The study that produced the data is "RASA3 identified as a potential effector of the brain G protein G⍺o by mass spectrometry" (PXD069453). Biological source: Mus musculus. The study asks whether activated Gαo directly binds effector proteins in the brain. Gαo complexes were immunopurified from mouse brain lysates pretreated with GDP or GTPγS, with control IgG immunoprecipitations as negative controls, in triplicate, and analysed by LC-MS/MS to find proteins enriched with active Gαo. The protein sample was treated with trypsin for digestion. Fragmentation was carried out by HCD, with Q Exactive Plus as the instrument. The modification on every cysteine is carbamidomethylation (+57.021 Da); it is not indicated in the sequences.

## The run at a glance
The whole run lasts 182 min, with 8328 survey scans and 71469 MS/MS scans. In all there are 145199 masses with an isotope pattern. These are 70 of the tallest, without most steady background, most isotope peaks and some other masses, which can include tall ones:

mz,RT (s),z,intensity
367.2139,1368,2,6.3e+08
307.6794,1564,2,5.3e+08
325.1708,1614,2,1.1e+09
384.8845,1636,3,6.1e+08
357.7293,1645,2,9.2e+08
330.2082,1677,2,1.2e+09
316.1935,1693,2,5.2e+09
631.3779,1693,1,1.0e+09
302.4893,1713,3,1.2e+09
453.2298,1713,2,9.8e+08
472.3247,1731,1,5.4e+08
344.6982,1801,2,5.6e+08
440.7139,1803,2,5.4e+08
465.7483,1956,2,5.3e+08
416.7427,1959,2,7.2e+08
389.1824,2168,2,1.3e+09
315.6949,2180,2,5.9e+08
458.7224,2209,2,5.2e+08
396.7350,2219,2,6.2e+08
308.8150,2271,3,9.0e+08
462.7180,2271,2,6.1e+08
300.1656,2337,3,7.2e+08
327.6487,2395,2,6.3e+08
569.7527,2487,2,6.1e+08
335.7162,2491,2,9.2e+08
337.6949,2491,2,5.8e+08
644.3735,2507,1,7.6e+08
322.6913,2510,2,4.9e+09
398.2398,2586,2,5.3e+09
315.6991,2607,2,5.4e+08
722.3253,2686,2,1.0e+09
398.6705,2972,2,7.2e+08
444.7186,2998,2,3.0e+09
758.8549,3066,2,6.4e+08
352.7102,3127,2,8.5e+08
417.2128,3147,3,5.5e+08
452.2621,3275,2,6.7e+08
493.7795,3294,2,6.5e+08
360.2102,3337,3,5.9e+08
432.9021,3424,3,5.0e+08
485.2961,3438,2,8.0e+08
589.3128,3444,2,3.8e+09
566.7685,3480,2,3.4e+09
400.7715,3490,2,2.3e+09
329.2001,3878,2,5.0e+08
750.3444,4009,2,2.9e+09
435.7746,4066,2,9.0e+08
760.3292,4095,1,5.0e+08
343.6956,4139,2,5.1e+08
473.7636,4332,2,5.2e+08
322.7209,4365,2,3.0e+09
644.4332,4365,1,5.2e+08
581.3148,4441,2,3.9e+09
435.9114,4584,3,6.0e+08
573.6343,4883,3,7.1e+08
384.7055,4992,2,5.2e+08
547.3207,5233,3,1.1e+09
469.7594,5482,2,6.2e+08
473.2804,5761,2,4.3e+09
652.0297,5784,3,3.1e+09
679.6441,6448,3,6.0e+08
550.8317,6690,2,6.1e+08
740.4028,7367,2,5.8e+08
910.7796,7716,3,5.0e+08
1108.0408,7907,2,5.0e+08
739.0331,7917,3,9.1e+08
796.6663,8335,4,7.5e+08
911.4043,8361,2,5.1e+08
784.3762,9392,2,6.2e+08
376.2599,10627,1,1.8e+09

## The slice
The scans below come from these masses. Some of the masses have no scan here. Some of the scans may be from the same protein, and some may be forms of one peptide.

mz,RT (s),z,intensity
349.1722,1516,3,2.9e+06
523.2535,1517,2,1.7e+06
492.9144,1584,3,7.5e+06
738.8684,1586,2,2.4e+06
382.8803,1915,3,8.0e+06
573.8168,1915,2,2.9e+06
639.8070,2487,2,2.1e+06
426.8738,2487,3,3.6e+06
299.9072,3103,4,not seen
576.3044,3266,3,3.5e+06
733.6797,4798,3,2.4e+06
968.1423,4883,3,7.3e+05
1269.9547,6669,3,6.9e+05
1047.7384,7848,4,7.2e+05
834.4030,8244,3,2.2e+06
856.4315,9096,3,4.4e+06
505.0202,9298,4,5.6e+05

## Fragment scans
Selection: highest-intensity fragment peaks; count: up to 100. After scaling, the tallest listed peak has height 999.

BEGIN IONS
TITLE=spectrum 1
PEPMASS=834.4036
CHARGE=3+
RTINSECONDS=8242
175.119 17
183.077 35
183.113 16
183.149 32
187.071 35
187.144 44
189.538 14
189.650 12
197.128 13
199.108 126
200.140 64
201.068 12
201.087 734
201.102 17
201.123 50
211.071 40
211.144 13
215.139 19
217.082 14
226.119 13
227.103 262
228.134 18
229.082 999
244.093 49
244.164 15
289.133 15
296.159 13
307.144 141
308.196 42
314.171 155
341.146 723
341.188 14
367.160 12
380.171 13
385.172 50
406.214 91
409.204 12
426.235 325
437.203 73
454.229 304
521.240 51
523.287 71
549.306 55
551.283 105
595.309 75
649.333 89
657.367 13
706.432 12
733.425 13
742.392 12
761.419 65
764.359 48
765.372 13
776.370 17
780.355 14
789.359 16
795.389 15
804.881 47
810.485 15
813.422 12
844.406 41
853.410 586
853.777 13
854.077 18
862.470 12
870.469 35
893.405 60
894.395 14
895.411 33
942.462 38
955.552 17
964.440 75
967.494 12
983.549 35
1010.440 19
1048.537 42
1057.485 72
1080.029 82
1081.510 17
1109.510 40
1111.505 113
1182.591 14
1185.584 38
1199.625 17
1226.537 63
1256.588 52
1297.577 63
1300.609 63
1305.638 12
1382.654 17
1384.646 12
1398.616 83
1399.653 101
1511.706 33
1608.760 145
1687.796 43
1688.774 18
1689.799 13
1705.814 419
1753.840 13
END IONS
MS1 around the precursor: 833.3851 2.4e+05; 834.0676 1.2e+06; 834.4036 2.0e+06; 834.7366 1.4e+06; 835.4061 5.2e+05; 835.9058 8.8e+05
Matched peaks: no assignments
Putative peptide: not identified

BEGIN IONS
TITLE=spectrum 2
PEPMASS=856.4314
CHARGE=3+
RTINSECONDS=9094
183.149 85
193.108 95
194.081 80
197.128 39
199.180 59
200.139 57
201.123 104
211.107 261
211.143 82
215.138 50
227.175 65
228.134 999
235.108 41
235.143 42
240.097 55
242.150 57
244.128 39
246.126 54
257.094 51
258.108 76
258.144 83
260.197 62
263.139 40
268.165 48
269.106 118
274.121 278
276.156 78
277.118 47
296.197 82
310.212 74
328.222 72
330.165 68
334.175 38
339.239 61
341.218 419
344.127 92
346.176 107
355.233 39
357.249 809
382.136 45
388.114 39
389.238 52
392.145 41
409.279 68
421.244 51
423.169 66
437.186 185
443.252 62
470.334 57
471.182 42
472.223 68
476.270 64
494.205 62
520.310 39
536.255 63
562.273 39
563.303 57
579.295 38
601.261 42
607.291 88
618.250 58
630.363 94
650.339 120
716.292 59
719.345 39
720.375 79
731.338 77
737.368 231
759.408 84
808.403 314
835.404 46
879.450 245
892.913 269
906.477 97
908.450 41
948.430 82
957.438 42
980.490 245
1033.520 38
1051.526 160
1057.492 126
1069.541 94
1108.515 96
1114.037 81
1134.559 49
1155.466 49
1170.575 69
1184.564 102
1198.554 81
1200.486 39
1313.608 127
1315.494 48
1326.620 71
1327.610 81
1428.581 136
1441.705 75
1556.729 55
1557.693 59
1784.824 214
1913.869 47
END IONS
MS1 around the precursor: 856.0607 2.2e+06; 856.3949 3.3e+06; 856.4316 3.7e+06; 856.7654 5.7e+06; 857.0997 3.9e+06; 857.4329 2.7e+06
Matched peaks: internal-IP-CO at 183.149 | internal-LT-H2O at 197.128 | internal-LL-CO at 199.180 | a2 at 200.139 | internal-TV at 201.123 | b2-NH3 at 211.107 | internal-IP at 211.143 | internal-LT at 215.138 | internal-LL at 227.175 | b2 at 228.134 | internal-QL at 242.150 | internal-DK at 244.128 | internal-CI-CO at 246.126 | internal-KE at 258.144 | y2 at 260.197 | internal-CI at 274.121 | internal-FE at 277.118 | internal-LLT-H2O at 310.212 | internal-LLT at 328.222 | internal-TVE at 330.165 | y3-H2O at 339.239 | b3 at 341.218 | internal-PMD at 344.127 | internal-QLL at 355.233 | y3 at 357.249 | internal-LTVE at 443.252 | y4 at 470.334 | internal-PMDK at 472.223 | internal-PMDKE at 601.261 | y5 at 630.363 | internal-PMDKED at 716.292 | y6 at 759.408 | y14^2+ at 892.913 | y7 at 906.477 | y15-H2O^2+ at 948.430 | y15^2+ at 957.438 | y8-H2O at 1051.526 | y17^2+ at 1057.492 | y8 at 1069.541 | y18^2+ at 1114.037 | y19^2+ at 1170.575 | y9 at 1184.564 | y10 at 1313.608 | y11 at 1441.705 | y12 at 1556.729 | y14 at 1784.824 | y15 at 1913.869
Putative peptide: VQLLTVEPMDKEDYFECIPLK [high]
From: Calmin (Clmn, Q8C5W0)

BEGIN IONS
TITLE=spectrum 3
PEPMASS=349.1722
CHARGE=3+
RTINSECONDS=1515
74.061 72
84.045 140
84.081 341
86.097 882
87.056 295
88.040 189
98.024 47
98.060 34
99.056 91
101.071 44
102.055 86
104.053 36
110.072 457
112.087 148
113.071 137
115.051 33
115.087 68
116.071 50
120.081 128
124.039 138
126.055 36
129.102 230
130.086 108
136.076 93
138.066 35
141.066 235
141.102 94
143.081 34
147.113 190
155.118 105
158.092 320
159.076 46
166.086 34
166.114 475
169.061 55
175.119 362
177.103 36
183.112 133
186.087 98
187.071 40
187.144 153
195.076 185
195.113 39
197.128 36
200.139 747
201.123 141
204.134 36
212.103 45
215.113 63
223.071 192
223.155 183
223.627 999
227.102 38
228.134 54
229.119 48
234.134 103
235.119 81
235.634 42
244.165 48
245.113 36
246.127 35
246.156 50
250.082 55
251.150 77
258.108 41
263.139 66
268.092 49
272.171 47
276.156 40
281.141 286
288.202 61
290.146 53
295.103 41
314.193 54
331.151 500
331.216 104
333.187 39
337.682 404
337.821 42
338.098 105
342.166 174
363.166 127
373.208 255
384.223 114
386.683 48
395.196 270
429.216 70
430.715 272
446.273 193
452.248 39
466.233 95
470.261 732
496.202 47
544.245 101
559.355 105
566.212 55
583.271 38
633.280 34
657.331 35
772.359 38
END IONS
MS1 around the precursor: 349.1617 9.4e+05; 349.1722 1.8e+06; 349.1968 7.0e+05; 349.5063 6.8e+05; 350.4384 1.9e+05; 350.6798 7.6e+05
Matched peaks: imm L/I at 86.097 | a1 at 87.056 | imm D at 88.040 | imm R-NH3 at 112.087 | a2 at 158.092 | y2^2+ at 166.114 | b2-NH3 at 169.061 | y1 at 175.119 | b2 at 186.087 | y3-NH3^2+ at 215.113 | y3^2+ at 223.627 | internal-AAD at 258.108 | y4^2+ at 281.141 | y2-NH3 at 314.193 | y2 at 331.216 | y5^2+ at 337.682 | y6-NH3^2+ at 386.683 | y6^2+ at 395.196 | y3-NH3 at 429.216 | y7^2+ at 430.715 | y8^2+ at 466.233 | y4-NH3 at 544.245 | y5-NH3 at 657.331 | y6-NH3 at 772.359
Putative peptide: NAADLDDRR [high]
From: Calmin (Clmn, Q8C5W0)

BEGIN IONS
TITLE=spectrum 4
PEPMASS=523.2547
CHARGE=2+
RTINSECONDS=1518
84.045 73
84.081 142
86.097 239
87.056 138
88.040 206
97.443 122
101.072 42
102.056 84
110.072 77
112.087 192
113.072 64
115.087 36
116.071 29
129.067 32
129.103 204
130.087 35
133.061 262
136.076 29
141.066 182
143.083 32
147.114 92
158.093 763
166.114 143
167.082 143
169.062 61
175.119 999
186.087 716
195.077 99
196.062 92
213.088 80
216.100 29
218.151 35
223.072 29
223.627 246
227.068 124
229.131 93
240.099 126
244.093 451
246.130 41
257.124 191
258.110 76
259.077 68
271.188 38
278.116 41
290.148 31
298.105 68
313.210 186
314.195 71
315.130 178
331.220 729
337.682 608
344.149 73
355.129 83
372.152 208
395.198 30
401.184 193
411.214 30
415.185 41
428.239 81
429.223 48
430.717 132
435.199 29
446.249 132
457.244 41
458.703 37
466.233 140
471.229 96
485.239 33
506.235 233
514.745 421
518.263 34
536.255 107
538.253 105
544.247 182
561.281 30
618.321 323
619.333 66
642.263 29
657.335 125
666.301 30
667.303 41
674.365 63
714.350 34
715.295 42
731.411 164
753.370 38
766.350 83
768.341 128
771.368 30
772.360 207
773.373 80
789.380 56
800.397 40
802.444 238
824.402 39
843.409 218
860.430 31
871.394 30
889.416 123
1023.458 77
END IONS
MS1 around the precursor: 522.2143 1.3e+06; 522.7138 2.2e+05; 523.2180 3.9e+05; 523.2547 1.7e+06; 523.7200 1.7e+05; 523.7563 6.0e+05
Same neutral mass as scan 3, in a different charge state and at about the same time. Recurring here: that scan's b2, y1, y2, y5^2+, y6^2+, y7^2+ and y8^2+.
Matched peaks: imm L/I at 86.097 | a1 at 87.056 | imm D at 88.040 | imm R-NH3 at 112.087 | internal-AA-CO at 115.087 | internal-AA at 143.083 | a2 at 158.093 | b2-NH3 at 169.062 | y1 at 175.119 | b2 at 186.087 | a3 at 229.131 | b3-NH3 at 240.099 | b3 at 257.124 | internal-AAD at 258.110 | y2-H2O at 313.210 | y2-NH3 at 314.195 | y2 at 331.220 | y5^2+ at 337.682 | internal-DLD at 344.149 | b4-NH3 at 355.129 | b4 at 372.152 | y6^2+ at 395.198 | internal-ADLD at 415.185 | y3-H2O at 428.239 | y3-NH3 at 429.223 | y7^2+ at 430.717 | y3 at 446.249 | a5 at 457.244 | y8^2+ at 466.233 | b5 at 485.239 | prec-NH3^2+ at 514.745 | y4-NH3 at 544.247 | y4 at 561.281 | y5-NH3 at 657.335 | y5 at 674.365 | b7 at 715.295 | y6-H2O at 771.368 | y6-NH3 at 772.360 | y6 at 789.380 | y7-NH3 at 843.409 | y7 at 860.430 | b8 at 871.394
Putative peptide: NAADLDDRR [high]
From: Calmin (Clmn, Q8C5W0)

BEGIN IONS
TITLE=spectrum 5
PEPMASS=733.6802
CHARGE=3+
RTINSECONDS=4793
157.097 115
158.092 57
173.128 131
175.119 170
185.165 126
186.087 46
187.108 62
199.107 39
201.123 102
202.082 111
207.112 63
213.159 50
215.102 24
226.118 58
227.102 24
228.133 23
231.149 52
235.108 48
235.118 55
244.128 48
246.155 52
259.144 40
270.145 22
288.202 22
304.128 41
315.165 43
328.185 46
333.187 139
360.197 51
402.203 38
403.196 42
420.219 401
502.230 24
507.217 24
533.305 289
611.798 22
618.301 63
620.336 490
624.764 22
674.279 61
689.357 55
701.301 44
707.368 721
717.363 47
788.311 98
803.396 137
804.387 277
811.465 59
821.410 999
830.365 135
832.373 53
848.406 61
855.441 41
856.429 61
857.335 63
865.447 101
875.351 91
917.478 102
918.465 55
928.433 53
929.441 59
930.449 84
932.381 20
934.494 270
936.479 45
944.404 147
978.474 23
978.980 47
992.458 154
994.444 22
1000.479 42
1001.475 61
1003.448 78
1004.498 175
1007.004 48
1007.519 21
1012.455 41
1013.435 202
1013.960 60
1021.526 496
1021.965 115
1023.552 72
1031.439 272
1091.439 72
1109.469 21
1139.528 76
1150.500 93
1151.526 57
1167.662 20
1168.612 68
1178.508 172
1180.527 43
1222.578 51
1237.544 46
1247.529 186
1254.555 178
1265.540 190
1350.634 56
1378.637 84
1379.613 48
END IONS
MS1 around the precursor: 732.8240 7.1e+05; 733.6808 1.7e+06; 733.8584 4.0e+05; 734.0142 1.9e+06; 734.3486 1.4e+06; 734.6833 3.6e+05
Matched peaks: b2 at 157.097 | y1-NH3 at 158.092 | internal-SL-CO at 173.128 | y1 at 175.119 | internal-VS at 187.108 | internal-SL at 201.123 | internal-NS at 202.082 | internal-SF-CO at 207.112 | b3-H2O at 226.118 | internal-LN at 228.133 | internal-SF at 235.108 | b3 at 244.128 | y2 at 246.155 | internal-SLN at 315.165 | y3 at 333.187 | y4-NH3 at 403.196 | y4 at 420.219 | b10-H2O^2+ at 507.217 | y5 at 533.305 | y6 at 620.336 | b12-NH3^2+ at 624.764 | y7-H2O at 689.357 | y7 at 707.368 | y8-H2O at 803.396 | y8-NH3 at 804.387 | y8 at 821.410 | b8 at 830.365 | y9 at 934.494 | b9 at 944.404 | a10 at 1003.448 | y10-NH3 at 1004.498 | b10-H2O at 1013.435 | y10 at 1021.526 | y19^2+ at 1021.965 | b10 at 1031.439 | b11 at 1178.508 | a12 at 1237.544 | b12-H2O at 1247.529 | b12 at 1265.540
Putative peptide: GVSGDREENSFSLNSSISSAR [high]
From: Microtubule-associated protein 2 (Map2, P20357)

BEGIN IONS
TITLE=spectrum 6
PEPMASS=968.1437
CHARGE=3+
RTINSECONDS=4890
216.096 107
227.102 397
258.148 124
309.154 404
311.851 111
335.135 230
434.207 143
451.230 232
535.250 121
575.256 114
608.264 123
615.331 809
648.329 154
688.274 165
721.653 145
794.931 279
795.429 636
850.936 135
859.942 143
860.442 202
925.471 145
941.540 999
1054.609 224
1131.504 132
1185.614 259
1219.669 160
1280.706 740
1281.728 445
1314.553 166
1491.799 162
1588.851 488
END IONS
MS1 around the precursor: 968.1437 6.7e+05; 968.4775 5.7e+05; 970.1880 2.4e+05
Matched peaks: a2 at 216.096 | internal-EP at 227.102 | internal-PPN at 309.154 | internal-PPNPE at 535.250 | b6-H2O at 608.264 | y5 at 615.331 | internal-PPNPEL at 648.329 | y14^2+ at 794.931 | y14^2+ iso1 at 795.429 | y15-NH3^2+ at 850.936 | y9 at 1054.609 | y11 at 1280.706 | y13 at 1491.799 | y14 at 1588.851
Putative peptide: ENGPVESQQSQEPPNPELPTKPLEEK picked at isotope +1 [low]
From: Calmin (Clmn, Q8C5W0), if the peptide is right

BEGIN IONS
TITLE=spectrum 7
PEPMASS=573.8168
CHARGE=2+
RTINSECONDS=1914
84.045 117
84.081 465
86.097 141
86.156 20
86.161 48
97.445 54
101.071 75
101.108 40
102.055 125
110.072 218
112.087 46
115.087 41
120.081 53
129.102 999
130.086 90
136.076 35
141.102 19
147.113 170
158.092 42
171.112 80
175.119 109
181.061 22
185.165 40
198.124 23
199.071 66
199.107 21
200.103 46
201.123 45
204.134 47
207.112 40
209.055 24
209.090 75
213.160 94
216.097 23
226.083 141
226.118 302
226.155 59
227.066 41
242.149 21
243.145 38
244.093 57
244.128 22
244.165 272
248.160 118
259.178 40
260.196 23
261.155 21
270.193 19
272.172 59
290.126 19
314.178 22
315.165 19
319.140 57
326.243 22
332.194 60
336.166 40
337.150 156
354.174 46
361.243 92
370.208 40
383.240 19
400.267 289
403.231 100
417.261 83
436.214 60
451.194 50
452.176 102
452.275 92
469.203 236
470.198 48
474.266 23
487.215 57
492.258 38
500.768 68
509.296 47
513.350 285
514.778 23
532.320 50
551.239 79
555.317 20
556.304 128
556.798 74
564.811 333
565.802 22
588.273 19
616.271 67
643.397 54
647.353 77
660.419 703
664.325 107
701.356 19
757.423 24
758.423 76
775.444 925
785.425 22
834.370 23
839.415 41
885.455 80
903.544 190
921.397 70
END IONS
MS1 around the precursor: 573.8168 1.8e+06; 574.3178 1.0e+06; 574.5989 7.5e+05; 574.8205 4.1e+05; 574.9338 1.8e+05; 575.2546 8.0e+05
Matched peaks: imm E-H2O at 84.045 | imm K-NH3 at 84.081 | imm L/I at 86.097 | imm K at 101.108 | a1 at 102.055 | imm R-NH3 at 112.087 | imm F at 120.081 | y1-H2O at 129.102 | y1-NH3 at 130.086 | y1 at 147.113 | a2 at 216.097 | b2-H2O at 226.083 | y2-H2O at 226.155 | b2-NH3 at 227.066 | internal-NK at 243.145 | b2 at 244.093 | internal-KD at 244.128 | y2 at 244.165 | internal-IR at 270.193 | b3-H2O at 354.174 | y3-NH3 at 383.240 | y3 at 400.267 | internal-FIR at 417.261 | y7^2+ at 452.275 | b4-H2O at 469.203 | b4 at 487.215 | b8^2+ at 500.768 | y8^2+ at 509.296 | y4 at 513.350 | prec-H2O^2+ at 564.811 | b5-H2O at 616.271 | y5-NH3 at 643.397 | y5 at 660.419 | y6-NH3 at 758.423 | y6 at 775.444 | b7-H2O at 885.455 | y7 at 903.544
Putative peptide: ENKDFIRPK [high]
From: Serine/threonine-protein kinase DCLK1 (Dclk1, Q9JLM8)

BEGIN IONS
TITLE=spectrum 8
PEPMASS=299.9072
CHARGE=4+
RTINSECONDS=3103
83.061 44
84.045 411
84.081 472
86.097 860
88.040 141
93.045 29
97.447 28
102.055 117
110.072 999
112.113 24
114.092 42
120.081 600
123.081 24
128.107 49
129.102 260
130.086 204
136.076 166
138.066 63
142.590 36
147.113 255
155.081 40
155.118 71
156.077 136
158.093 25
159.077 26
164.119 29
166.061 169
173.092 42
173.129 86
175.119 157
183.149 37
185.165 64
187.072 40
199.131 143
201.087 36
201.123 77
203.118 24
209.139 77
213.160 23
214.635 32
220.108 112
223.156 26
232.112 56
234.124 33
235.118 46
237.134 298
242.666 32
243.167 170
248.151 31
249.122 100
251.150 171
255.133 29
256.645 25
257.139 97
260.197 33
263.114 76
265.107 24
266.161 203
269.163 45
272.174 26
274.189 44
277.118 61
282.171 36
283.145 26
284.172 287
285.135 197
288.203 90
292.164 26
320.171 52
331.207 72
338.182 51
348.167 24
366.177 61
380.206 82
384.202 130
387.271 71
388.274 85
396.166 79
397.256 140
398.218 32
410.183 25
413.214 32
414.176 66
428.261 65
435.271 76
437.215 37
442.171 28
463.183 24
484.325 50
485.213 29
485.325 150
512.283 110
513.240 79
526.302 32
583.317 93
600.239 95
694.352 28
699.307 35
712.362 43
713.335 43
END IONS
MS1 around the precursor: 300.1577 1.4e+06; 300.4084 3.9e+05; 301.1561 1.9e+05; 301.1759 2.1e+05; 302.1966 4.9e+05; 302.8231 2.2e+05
Matched peaks: imm E-H2O at 84.045 | imm K-NH3 at 84.081 | imm L/I at 86.097 | imm D at 88.040 | imm E at 102.055 | imm H at 110.072 | imm F at 120.081 | y1-H2O at 129.102 | y1-NH3 at 130.086 | y2^2+ at 142.590 | y1 at 147.113 | a2 at 173.129 | y3^2+ at 199.131 | b2 at 201.123 | b4-H2O^2+ at 234.124 | y4^2+ at 256.645 | y2-H2O at 266.161 | y2 at 284.172 | y5^2+ at 292.164 | b3-H2O at 320.171 | b3 at 338.182 | y6-NH3^2+ at 348.167 | internal-DLH at 366.177 | internal-VHF at 384.202 | internal-HFE-H2O at 396.166 | y3 at 397.256 | internal-HFE at 414.176 | internal-ADLH at 437.215 | internal-FEAD at 463.183 | internal-HFEA at 485.213 | y4 at 512.283 | y5 at 583.317 | y6-H2O at 694.352 | y6 at 712.362
Putative peptide: TVHFEADLHK [high]
From: Calmin (Clmn, Q8C5W0)

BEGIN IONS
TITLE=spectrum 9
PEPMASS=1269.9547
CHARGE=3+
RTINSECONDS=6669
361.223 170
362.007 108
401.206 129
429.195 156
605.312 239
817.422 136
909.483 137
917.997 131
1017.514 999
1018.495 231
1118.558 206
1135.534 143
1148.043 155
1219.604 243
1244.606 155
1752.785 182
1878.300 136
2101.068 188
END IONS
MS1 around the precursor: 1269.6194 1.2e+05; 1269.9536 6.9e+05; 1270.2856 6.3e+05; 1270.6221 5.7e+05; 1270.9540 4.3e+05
Matched peaks: no assignments
Putative peptide: none found

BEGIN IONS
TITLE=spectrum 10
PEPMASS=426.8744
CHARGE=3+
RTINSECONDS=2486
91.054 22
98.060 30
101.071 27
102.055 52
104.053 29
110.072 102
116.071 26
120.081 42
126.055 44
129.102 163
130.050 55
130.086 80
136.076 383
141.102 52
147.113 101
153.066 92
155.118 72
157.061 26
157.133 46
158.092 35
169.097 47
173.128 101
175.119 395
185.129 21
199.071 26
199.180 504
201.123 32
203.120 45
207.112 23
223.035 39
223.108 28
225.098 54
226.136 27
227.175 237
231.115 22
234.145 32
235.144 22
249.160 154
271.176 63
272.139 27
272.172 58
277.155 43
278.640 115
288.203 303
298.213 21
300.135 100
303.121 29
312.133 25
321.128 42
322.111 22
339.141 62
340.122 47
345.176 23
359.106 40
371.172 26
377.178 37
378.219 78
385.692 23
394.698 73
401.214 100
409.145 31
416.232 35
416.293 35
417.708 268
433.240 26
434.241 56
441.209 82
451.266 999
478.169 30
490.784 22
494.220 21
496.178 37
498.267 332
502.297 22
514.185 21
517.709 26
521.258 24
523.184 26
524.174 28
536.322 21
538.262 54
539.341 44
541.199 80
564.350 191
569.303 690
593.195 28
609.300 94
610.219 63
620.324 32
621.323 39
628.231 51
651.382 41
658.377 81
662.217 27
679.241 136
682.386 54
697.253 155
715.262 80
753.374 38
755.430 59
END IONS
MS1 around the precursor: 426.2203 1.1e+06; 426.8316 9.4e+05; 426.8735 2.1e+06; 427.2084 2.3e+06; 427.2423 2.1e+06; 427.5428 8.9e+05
Matched peaks: imm H at 110.072 | imm Y at 136.076 | y1-NH3 at 158.092 | y1 at 175.119 | y3^2+ at 226.136 | y2-NH3 at 271.176 | y2 at 288.203 | b3-H2O at 321.128 | b3-NH3 at 322.111 | b3 at 339.141 | internal-HSD at 340.122 | b4-NH3 at 409.145 | y3-NH3 at 434.241 | y3 at 451.266 | b5-H2O at 523.184 | b5-NH3 at 524.174 | b5 at 541.199 | y4 at 564.350 | b6-H2O at 610.219 | b6 at 628.231 | y5 at 651.382 | b7-H2O at 697.253 | b7 at 715.262
Putative peptide: NSHSDSSIYIR [high]
From: Calmin (Clmn, Q8C5W0)

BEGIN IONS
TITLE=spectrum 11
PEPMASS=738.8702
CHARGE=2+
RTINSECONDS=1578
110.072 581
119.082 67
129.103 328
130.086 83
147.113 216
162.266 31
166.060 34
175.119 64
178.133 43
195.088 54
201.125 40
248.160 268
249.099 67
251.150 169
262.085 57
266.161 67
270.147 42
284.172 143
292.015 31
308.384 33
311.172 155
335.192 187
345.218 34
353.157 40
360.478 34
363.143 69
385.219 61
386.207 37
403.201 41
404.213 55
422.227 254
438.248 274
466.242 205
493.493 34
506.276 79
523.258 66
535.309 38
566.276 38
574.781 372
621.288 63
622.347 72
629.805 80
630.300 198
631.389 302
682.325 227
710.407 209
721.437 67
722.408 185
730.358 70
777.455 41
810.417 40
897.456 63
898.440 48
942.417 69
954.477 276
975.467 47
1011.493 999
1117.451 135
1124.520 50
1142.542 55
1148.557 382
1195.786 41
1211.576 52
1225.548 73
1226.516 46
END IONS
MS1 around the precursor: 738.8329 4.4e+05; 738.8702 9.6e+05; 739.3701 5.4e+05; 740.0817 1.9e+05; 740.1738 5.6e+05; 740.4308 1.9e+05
Matched peaks: imm H at 110.072 | y1-H2O at 129.103 | y1-NH3 at 130.086 | y1 at 147.113 | internal-HG at 195.088 | b2 at 201.125 | y2 at 248.160 | b3-H2O at 311.172 | y3 at 335.192 | internal-SQH at 353.157 | y4-H2O at 404.213 | y4 at 422.227 | a4 at 438.248 | b4 at 466.242 | b5 at 523.258 | y5 at 535.309 | y12-NH3^2+ at 566.276 | y12^2+ at 574.781 | y6 at 622.347 | y13-H2O^2+ at 629.805 | y13-NH3^2+ at 630.300 | y14^2+ at 682.325 | prec-NH3^2+ at 730.358 | y8 at 810.417 | y9 at 897.456 | b10 at 942.417 | y10 at 954.477 | y11 at 1011.493 | b12-H2O at 1124.520 | b12 at 1142.542 | y12 at 1148.557 | b13-H2O at 1211.576
Putative peptide: ISQHGGSSTSLSSTK [high]
From: Serine/threonine-protein kinase DCLK1 (Dclk1, Q9JLM8)

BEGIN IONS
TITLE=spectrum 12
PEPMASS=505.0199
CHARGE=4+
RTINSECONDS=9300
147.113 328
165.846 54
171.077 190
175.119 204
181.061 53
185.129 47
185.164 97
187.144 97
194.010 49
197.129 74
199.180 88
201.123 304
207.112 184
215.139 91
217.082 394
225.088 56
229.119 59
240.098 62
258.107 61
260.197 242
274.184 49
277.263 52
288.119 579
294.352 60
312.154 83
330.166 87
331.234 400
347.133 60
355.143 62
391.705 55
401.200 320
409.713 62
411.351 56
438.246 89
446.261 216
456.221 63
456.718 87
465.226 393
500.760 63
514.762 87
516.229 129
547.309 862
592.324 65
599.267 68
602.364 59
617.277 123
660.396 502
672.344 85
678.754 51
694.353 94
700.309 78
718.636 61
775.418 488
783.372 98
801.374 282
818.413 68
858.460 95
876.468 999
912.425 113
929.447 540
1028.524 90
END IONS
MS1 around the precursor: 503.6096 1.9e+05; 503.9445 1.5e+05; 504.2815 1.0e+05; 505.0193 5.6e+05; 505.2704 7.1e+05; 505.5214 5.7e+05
Matched peaks: y1 at 147.113 | internal-AI at 185.129 | internal-LT-CO at 187.144 | internal-LT-H2O at 197.129 | internal-DI-CO at 201.123 | internal-LT at 215.139 | internal-TD at 217.082 | internal-DI at 229.119 | internal-EQ-H2O at 240.098 | internal-EQ at 258.107 | y2 at 260.197 | internal-TDA at 288.119 | internal-LTD-H2O at 312.154 | internal-LTD at 330.166 | y3 at 331.234 | b7^2+ at 401.200 | b4 at 438.246 | y4 at 446.261 | b8-H2O^2+ at 456.221 | b8-NH3^2+ at 456.718 | b8^2+ at 465.226 | prec-NH3^4+ at 500.760 | b9^2+ at 514.762 | y5 at 547.309 | y6 at 660.396 | b6 at 672.344 | y7 at 775.418 | b7-H2O at 783.372 | y8-H2O at 858.460 | y8 at 876.468 | b8-NH3 at 912.425 | b8 at 929.447 | b9 at 1028.524
Putative peptide: KTAHSFEQVLTDITDAIK [high]
From: Serine/threonine-protein kinase DCLK1 (Dclk1, Q9JLM8)

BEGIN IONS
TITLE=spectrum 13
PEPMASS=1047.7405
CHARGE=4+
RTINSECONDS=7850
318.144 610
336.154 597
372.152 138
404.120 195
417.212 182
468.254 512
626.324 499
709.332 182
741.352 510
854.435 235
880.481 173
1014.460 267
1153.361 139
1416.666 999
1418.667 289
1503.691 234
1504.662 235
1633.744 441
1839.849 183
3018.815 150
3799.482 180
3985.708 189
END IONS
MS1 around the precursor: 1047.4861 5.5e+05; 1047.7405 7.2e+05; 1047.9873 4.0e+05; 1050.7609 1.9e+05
Matched peaks: b3-H2O at 318.144 | b3 at 336.154 | internal-NQE at 372.152 | internal-CDQ at 404.120 | b4-H2O at 417.212 | y4 at 468.254 | y6 at 626.324 | y7 at 741.352 | y8 at 854.435 | y9 at 1014.460 | y13 at 1416.666 | y14 at 1503.691
Putative peptide: AYTVNQETSYPPPDKVFVCDQLESPTGFCLDSAPSHK picked at isotope +3 [low]
From: Calmin (Clmn, Q8C5W0), if the peptide is right

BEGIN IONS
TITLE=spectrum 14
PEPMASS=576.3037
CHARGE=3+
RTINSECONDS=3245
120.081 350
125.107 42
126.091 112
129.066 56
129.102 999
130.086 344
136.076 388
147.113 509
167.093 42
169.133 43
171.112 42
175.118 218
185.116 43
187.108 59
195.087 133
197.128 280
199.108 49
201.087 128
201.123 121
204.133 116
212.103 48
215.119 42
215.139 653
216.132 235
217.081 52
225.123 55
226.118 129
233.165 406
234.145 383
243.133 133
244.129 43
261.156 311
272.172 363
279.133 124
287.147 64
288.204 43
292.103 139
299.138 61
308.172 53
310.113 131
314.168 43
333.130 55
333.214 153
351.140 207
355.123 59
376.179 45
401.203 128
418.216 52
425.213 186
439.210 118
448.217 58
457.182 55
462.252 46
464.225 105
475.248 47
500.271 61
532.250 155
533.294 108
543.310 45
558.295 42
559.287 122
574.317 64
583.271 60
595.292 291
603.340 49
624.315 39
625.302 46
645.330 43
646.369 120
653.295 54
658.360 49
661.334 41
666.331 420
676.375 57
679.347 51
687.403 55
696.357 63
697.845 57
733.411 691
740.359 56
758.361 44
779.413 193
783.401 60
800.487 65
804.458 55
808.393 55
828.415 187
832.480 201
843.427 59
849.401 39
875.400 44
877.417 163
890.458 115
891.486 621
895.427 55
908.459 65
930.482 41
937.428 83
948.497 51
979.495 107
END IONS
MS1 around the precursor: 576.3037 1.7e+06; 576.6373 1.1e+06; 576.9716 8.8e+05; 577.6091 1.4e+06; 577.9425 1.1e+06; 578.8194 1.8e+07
Matched peaks: y1-H2O at 129.102 | y1-NH3 at 130.086 | y1 at 147.113 | a2 at 215.139 | y2-H2O at 216.132 | b2-H2O at 225.123 | y2 at 234.145 | b2 at 243.133 | internal-DGH at 310.113 | internal-LAE at 314.168 | y3 at 333.214 | internal-SLAE at 401.203 | b8-H2O^2+ at 439.210 | b8^2+ at 448.217 | y4 at 462.252 | y5 at 533.294 | b12-H2O^2+ at 624.315 | y6 at 646.369 | b13^2+ at 697.845 | y7 at 733.411 | b7-H2O at 740.359 | b7 at 758.361 | y8 at 832.480 | b8-H2O at 877.417 | b8 at 895.427
Putative peptide: ELSKQDGHVSLAEVSK [high]
From: Calmin (Clmn, Q8C5W0)

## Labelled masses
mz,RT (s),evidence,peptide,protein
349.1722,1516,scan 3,NAADLDDRR,Clmn
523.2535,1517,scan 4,NAADLDDRR,Clmn
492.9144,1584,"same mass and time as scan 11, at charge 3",ISQHGGSSTSLSSTK,Dclk1
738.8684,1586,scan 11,ISQHGGSSTSLSSTK,Dclk1
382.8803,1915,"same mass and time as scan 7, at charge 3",ENKDFIRPK,Dclk1
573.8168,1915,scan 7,ENKDFIRPK,Dclk1
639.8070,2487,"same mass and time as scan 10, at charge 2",NSHSDSSIYIR,Clmn
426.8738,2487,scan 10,NSHSDSSIYIR,Clmn
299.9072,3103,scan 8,TVHFEADLHK,Clmn
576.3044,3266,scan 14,ELSKQDGHVSLAEVSK,Clmn
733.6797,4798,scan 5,GVSGDREENSFSLNSSISSAR,Map2
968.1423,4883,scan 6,ENGPVESQQSQEPPNPELPTKPLEEK picked at isotope +1 (uncertain),"Clmn, if the peptide is right"
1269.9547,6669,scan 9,unknown,-
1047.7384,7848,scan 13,AYTVNQETSYPPPDKVFVCDQLESPTGFCLDSAPSHK picked at isotope +3 (uncertain),"Clmn, if the peptide is right"
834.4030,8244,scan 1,unknown,-
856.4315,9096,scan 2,VQLLTVEPMDKEDYFECIPLK,Clmn
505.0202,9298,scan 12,KTAHSFEQVLTDITDAIK,Dclk1

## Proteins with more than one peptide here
- Scans 2, 3, 4, 8, 10 and 14: 5 peptides of Calmin (Clmn, Q8C5W0). These scans cover residues 425-434, 459-474, 552-572, 922-932 and 951-959 of its 1052 residues. Scans 6 and 13 may belong here too.
- Scans 7, 11 and 12: 3 peptides of Serine/threonine-protein kinase DCLK1 (Dclk1, Q9JLM8). These scans cover residues 178-186, 208-225 and 346-360 of its 756 residues.